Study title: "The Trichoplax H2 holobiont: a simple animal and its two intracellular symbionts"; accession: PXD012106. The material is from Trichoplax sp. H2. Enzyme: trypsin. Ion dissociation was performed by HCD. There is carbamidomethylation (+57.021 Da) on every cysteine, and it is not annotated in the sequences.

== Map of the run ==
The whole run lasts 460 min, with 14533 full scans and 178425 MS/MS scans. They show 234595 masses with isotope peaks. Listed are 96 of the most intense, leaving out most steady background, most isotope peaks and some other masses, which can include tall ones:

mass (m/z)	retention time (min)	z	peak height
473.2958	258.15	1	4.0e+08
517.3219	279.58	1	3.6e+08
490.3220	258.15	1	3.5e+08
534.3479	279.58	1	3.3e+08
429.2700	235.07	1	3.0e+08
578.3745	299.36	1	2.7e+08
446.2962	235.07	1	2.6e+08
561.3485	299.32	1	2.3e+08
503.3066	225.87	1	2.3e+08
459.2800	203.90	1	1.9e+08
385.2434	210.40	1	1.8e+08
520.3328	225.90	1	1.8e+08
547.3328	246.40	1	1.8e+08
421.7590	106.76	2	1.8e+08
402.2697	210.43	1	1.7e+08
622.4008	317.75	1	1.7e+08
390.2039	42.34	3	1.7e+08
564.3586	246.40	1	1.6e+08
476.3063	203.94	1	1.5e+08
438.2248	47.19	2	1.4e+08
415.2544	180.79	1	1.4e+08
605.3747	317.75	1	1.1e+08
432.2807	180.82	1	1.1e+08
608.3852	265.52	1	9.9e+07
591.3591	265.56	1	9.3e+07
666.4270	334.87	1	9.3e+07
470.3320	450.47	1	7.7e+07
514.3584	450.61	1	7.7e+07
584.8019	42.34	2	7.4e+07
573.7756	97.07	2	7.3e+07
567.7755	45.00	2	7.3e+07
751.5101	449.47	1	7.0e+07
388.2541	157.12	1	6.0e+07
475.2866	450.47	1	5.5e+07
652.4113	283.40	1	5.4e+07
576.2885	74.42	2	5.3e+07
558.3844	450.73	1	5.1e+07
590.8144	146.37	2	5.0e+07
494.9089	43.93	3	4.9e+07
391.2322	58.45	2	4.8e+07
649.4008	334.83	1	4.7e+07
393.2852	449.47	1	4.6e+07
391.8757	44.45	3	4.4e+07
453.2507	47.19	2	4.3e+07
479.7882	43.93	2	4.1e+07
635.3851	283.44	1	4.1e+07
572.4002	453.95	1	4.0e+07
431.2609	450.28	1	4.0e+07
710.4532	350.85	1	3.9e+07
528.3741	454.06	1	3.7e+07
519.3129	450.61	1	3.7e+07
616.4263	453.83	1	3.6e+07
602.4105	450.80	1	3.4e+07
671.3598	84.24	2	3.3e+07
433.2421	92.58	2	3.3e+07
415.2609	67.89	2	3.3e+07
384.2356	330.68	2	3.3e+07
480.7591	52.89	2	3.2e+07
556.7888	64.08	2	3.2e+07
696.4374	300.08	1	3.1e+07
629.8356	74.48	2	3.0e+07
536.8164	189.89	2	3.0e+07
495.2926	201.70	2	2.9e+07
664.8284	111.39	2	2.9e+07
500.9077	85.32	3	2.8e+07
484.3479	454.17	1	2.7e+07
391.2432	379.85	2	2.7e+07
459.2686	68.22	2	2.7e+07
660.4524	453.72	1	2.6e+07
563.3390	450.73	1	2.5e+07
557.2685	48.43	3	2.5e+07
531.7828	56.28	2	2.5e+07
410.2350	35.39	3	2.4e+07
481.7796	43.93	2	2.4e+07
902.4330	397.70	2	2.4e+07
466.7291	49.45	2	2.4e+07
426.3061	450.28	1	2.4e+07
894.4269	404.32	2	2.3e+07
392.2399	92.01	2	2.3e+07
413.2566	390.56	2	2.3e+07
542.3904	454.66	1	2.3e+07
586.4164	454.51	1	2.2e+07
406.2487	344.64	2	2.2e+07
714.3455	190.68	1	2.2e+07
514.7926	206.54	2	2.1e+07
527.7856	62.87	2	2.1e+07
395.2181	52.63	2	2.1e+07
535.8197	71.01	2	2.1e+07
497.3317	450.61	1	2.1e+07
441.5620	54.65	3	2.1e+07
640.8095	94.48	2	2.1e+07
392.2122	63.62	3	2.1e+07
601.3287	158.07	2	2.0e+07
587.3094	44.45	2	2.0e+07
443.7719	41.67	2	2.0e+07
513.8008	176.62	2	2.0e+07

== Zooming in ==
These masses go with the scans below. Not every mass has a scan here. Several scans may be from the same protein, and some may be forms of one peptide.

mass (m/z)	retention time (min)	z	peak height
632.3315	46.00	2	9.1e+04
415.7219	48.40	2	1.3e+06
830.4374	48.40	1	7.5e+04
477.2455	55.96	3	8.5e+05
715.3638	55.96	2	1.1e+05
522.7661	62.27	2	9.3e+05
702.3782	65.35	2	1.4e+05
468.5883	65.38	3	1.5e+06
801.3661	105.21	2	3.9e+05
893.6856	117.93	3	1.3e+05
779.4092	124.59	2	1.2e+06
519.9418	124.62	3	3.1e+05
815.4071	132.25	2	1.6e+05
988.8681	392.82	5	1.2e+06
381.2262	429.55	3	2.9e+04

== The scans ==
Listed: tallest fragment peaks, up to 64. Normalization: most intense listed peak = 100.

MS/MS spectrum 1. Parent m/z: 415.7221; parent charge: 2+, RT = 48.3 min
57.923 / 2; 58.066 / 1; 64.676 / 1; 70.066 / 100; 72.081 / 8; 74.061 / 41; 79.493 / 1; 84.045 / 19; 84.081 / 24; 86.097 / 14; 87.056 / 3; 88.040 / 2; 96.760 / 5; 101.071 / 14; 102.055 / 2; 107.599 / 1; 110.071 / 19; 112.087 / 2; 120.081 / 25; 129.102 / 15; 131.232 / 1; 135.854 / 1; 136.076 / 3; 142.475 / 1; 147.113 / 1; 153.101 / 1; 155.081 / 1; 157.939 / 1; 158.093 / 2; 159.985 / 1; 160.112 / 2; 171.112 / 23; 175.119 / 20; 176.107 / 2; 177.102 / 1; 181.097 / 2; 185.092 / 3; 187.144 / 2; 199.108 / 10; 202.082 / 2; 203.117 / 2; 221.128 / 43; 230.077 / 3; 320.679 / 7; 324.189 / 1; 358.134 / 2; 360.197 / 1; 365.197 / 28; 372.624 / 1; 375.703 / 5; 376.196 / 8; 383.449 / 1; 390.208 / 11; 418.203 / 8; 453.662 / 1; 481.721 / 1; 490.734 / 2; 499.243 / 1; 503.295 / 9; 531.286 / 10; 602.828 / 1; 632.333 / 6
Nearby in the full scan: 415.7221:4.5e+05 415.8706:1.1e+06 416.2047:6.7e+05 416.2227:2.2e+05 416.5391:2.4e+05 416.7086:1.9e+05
Candidate: TPTLQDR - 95%
From: Uncharacterized protein (TRIADDRAFT_62081, B3SCS6, Trichoplax adhaerens)
Fragment ions: 70.066 immonium P; 74.061 a1; 365.197 y6²⁺; 171.112 a2; 175.119 y1; 84.045 immonium Q-NH3; 101.071 immonium Q; 86.097 immonium L/I; 199.108 b2; 531.286 y4; 418.203 y3; 632.333 y5; 158.093 y1-NH3; 88.040 immonium D; 181.097 b2-H2O; 112.087 immonium R-NH3

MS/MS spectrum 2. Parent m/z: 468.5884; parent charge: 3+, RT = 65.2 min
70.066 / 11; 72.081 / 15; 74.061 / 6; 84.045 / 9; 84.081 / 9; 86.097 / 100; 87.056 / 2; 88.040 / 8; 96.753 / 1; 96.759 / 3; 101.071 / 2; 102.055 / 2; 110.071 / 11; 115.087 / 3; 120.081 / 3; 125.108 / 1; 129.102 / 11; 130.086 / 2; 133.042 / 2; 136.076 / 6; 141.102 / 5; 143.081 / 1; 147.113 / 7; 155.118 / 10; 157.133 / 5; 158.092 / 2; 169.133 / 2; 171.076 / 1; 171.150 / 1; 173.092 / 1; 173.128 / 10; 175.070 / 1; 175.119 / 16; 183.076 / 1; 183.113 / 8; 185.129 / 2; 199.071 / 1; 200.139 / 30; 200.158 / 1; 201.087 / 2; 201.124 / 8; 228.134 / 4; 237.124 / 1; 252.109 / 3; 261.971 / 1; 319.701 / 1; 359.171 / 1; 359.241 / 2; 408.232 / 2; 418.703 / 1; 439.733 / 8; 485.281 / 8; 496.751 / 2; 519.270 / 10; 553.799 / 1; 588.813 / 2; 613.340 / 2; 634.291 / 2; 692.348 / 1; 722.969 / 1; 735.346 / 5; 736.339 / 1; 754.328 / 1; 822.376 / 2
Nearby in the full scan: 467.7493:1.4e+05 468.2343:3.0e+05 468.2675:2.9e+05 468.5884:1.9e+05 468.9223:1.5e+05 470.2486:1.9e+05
Candidate: NIALNHQQPNVR - 98%
From: Uncharacterized protein (TRIADDRAFT_62081, B3SCS6, Trichoplax adhaerens)
Fragment ions: 86.097 immonium L/I; 200.139 a2; 175.119 y1; 72.081 immonium V; 110.071 immonium H; 70.066 immonium P; 84.045 immonium Q-NH3; 485.281 y4; 439.733 y7²⁺; 157.133 int(IA-CO); 228.134 b2; 252.109 int(NH); 613.340 y5; 496.751 y8²⁺; 87.056 a1; 185.129 int(IA); 101.071 immonium Q; 158.092 y1-NH3; 588.813 y10²⁺

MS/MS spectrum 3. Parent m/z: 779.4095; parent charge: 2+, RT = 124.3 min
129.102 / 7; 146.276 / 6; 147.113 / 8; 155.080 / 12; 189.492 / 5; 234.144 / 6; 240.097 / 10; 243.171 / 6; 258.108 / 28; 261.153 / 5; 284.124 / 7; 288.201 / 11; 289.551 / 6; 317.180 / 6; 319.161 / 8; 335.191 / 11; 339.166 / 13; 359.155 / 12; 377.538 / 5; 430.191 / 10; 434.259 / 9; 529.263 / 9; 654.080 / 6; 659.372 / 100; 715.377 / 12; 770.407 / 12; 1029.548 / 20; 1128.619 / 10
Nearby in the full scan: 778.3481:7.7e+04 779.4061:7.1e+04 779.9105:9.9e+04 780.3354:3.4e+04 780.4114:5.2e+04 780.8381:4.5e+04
Candidate: ATEQVELQPGAVTSK - 99%
From: Uncharacterized protein (TRIADDRAFT_62081, B3SCS6, Trichoplax adhaerens)
Fragment ions: 659.372 y7; 258.108 int(EQ); 1029.548 y10; 155.080 b2-H2O; 359.155 int(TEQ); 770.407 precursor-H2O²⁺; 335.191 y3; 240.097 int(EQ-H2O); 430.191 b4; 1128.619 y11; 529.263 b5; 434.259 y4; 147.113 y1; 284.124 b3-H2O; 129.102 y1-H2O; 317.180 y3-H2O; 234.144 y2

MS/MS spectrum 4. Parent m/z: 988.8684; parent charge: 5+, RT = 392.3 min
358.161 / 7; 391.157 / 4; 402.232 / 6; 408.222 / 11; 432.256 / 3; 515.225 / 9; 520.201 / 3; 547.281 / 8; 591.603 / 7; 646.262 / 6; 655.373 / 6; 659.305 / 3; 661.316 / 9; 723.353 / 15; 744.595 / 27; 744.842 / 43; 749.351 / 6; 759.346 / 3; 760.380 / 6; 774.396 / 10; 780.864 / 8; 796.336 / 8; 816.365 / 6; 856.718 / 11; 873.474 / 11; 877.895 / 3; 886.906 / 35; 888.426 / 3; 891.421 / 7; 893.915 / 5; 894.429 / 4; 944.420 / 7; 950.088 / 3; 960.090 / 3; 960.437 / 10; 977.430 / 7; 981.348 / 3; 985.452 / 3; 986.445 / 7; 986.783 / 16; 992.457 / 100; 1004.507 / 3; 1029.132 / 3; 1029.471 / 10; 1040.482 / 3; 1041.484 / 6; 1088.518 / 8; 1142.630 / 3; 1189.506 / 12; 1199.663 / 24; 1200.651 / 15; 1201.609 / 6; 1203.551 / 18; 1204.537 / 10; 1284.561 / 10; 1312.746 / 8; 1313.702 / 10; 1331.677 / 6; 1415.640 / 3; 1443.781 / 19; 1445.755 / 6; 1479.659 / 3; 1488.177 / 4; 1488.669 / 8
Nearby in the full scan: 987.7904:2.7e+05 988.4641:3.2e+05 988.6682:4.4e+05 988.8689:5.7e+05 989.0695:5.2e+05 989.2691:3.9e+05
Candidate: unassigned

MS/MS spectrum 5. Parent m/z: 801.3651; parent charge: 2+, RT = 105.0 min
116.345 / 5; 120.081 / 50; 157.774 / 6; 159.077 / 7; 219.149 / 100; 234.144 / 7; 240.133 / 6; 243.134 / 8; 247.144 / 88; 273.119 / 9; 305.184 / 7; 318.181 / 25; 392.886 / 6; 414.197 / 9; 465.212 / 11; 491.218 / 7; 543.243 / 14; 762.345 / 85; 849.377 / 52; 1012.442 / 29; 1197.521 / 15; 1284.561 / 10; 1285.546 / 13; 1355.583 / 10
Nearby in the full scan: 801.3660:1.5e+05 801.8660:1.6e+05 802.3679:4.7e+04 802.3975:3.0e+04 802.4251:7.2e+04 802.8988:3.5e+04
Candidate: VFASGQYSPAECSAK - 99%
From: Integrin beta (TRIADDRAFT_54882, B3RT93, Trichoplax adhaerens)
Fragment ions: 219.149 a2; 247.144 b2; 762.345 y7; 849.377 y8; 120.081 immonium F; 1012.442 y9; 318.181 b3; 1197.521 y11; 465.212 y4; 1284.561 y12; 1355.583 y13; 273.119 int(SGQ); 305.184 y3; 159.077 int(AS)

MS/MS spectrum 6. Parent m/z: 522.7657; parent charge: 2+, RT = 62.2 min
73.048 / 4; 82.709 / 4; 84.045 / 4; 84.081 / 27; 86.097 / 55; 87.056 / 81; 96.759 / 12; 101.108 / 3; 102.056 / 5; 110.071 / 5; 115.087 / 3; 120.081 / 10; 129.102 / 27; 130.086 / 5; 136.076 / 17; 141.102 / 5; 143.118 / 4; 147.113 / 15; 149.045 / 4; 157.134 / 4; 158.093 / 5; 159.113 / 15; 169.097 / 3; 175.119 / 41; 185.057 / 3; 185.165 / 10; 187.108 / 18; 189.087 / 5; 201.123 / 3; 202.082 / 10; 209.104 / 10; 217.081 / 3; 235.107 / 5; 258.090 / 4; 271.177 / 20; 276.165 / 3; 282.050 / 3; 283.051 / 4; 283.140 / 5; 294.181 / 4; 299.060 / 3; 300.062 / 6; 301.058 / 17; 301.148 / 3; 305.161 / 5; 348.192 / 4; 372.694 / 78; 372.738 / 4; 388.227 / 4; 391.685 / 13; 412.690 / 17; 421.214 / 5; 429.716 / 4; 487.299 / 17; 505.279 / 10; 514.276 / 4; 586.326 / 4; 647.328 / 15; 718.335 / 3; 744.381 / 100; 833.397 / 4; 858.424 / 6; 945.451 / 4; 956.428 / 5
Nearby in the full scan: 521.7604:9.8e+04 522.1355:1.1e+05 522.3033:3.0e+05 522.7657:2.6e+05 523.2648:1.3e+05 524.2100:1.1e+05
Candidate: VSNPCVNVR - 99%
From: Uncharacterized protein (TRIADDRAFT_62081, B3SCS6, Trichoplax adhaerens)
Fragment ions: 744.381 y6; 87.056 immonium N; 372.694 y6²⁺; 175.119 y1; 187.108 b2; 487.299 y4; 159.113 a2; 647.328 y5; 858.424 y7; 283.140 b3-H2O; 158.093 y1-NH3; 388.227 y3; 429.716 y7²⁺; 945.451 y8; 169.097 b2-H2O; 301.148 b3

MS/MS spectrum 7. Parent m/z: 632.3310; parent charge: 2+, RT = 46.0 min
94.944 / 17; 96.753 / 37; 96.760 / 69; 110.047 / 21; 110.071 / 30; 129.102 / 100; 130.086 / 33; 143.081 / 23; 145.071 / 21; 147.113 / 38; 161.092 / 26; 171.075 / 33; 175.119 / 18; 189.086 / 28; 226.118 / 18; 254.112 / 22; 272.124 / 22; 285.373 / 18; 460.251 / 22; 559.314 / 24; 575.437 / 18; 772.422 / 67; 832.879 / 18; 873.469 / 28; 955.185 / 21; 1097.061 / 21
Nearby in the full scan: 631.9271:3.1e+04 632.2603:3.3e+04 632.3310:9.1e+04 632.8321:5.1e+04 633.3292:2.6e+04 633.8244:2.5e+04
Candidate: TSTTTNVVANQK - 99%
From: Protein SPEC3 (TRIADDRAFT_58994, B3S487, Trichoplax adhaerens)
Fragment ions: 129.102 y1-H2O; 772.422 y7; 147.113 y1; 171.075 b2-H2O; 130.086 y1-NH3; 189.086 b2; 873.469 y8; 161.092 a2; 559.314 y5; 272.124 b3-H2O; 460.251 y4

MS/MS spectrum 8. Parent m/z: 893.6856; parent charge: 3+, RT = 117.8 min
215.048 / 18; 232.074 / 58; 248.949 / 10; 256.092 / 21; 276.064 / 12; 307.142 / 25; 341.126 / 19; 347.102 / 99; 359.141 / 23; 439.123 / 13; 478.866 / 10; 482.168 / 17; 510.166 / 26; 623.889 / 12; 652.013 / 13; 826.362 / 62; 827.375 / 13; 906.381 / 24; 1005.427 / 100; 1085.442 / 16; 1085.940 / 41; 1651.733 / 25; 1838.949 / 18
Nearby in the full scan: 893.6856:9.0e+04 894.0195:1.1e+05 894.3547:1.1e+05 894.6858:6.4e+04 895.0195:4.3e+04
Candidate: ACDYCPTCPGICSANKECVECK - 90%
From: Integrin beta (TRIADDRAFT_54882, B3RT93, Trichoplax adhaerens)
Fragment ions: 1005.427 y17²⁺; 347.102 b3; 826.362 y14²⁺; 232.074 b2; 510.166 b4; 1651.733 y14; 307.142 y2; 906.381 y15²⁺; 482.168 a4; 1085.442 y18²⁺; 276.064 int(CD)

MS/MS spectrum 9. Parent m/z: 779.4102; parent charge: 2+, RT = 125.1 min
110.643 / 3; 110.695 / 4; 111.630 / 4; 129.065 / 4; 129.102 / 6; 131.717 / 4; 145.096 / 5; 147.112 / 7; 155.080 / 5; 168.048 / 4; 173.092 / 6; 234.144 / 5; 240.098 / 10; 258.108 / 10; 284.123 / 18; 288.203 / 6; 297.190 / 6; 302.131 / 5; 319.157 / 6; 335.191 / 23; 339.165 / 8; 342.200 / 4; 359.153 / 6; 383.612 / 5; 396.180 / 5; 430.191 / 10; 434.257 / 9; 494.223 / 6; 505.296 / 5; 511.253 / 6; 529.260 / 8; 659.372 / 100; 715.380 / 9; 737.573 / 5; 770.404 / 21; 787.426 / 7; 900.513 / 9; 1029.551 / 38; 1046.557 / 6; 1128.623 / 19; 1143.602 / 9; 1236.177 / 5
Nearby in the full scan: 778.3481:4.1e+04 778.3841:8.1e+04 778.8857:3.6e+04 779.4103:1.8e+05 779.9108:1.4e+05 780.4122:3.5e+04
The same precursor as scan 3. Recurring here: scan 3's b5, y1, y2, y3, y4, y7, y10 and y11.
Candidate: ATEQVELQPGAVTSK - 99%
From: Uncharacterized protein (TRIADDRAFT_62081, B3SCS6, Trichoplax adhaerens)
Fragment ions: 659.372 y7; 1029.551 y10; 335.191 y3; 770.404 precursor-H2O²⁺; 1128.623 y11; 284.123 b3-H2O; 430.191 b4; 240.098 int(EQ-H2O); 258.108 int(EQ); 900.513 y9; 434.257 y4; 529.260 b5; 147.112 y1; 787.426 y8; 129.102 y1-H2O; 173.092 b2; 511.253 b5-H2O; 359.153 int(TEQ); 302.131 b3; 155.080 b2-H2O; 145.096 a2; 234.144 y2; 505.296 y5; 342.200 int(VEL); 129.065 int(GA)

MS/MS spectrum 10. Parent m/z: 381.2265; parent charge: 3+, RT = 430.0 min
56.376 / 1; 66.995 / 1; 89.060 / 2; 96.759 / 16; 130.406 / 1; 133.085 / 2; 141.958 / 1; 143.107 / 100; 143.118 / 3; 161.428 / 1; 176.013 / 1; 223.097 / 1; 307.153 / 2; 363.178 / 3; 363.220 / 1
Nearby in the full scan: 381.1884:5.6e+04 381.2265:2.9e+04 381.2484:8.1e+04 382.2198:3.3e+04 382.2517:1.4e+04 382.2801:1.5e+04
Candidate: KRPMTAKGPR - 50%
From: Protein SPEC3 (TRIADDRAFT_58994, B3S487, Trichoplax adhaerens), if the peptide is right
Fragment ions: 143.107 b2²⁺

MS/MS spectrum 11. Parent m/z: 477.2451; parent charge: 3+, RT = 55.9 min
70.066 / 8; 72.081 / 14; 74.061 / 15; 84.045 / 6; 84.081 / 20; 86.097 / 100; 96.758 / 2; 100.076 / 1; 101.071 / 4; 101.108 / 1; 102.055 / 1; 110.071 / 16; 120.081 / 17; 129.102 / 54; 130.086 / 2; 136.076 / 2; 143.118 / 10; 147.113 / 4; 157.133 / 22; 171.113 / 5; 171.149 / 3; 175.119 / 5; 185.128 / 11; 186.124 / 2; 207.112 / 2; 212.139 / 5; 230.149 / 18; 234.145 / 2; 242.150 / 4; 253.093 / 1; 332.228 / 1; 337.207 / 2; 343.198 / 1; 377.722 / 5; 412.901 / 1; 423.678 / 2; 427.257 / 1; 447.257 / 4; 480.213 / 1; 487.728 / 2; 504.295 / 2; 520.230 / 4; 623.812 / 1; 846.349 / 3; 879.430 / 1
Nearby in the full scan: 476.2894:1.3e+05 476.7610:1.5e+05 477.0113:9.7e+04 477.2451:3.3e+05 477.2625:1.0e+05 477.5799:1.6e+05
Candidate: LAGITKPNDGQCR - 98%
From: Integrin beta (TRIADDRAFT_54882, B3RT93, Trichoplax adhaerens)
Fragment ions: 86.097 immonium L/I; 157.133 a2; 84.081 immonium K-NH3; 230.149 int(TK); 74.061 immonium T; 185.128 b2; 143.118 int(GI-CO); 70.066 immonium P; 84.045 immonium Q-NH3; 212.139 int(TK-H2O); 175.119 y1; 171.113 int(GI); 520.230 y4; 101.071 immonium Q; 242.150 b3; 846.349 y7; 487.728 y8²⁺; 423.678 y7²⁺; 343.198 int(AGIT); 101.108 immonium K

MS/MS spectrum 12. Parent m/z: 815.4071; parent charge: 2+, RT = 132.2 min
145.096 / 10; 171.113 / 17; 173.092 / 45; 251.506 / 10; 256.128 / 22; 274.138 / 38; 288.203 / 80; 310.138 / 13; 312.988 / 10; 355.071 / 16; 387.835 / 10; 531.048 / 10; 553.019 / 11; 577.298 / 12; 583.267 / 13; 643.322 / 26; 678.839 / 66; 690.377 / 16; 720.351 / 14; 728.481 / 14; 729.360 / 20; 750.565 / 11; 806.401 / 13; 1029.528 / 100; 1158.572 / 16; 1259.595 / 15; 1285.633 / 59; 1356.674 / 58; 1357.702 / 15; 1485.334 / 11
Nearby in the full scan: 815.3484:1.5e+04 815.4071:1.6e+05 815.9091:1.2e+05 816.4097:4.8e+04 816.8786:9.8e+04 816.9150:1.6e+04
Candidate: TATPTEPNQLSSDIR - 99%
From: DZF domain-containing protein (TRIADDRAFT_54522, B3RS99, Trichoplax adhaerens)
Fragment ions: 1029.528 y9; 288.203 y2; 678.839 y12²⁺; 1356.674 y12; 173.092 b2; 274.138 b3; 256.128 b3-H2O; 729.360 y13²⁺; 1158.572 y10; 690.377 y6; 720.351 y13-H2O²⁺; 583.267 b6-H2O; 806.401 precursor-H2O²⁺; 577.298 y5; 145.096 a2

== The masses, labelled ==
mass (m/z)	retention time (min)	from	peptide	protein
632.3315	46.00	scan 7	TSTTTNVVANQK	Protein SPEC3 (B3S487)
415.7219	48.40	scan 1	TPTLQDR	Uncharacterized protein (B3SCS6)
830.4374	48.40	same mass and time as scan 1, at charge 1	TPTLQDR	Uncharacterized protein (B3SCS6)
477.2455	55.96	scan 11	LAGITKPNDGQCR	Integrin beta (B3RT93)
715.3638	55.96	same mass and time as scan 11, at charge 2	LAGITKPNDGQCR	Integrin beta (B3RT93)
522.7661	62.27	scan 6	VSNPCVNVR	Uncharacterized protein (B3SCS6)
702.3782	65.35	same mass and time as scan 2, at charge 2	NIALNHQQPNVR	Uncharacterized protein (B3SCS6)
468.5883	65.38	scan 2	NIALNHQQPNVR	Uncharacterized protein (B3SCS6)
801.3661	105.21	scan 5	VFASGQYSPAECSAK	Integrin beta (B3RT93)
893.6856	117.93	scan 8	ACDYCPTCPGICSANKECVECK	Integrin beta (B3RT93)
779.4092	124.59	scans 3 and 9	ATEQVELQPGAVTSK	Uncharacterized protein (B3SCS6)
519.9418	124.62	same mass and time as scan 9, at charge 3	ATEQVELQPGAVTSK	Uncharacterized protein (B3SCS6)
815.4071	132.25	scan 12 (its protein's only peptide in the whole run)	TATPTEPNQLSSDIR	DZF domain-containing protein (B3RS99) (rests on one peptide)
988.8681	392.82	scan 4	not assigned	-
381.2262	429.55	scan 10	KRPMTAKGPR (uncertain)	Protein SPEC3 (B3S487), if the peptide is right

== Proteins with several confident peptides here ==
- Scans 1, 2, 3, 6 and 9: 4 peptides of Uncharacterized protein (TRIADDRAFT_62081, B3SCS6, Trichoplax adhaerens). These scans cover residues 33-47, 62-70, 218-224 and 235-246 of its 330 residues.
- Scans 5, 8 and 11: 3 peptides of Integrin beta (TRIADDRAFT_54882, B3RT93, Trichoplax adhaerens). These scans cover residues 276-288 and 553-589 of its 776 residues.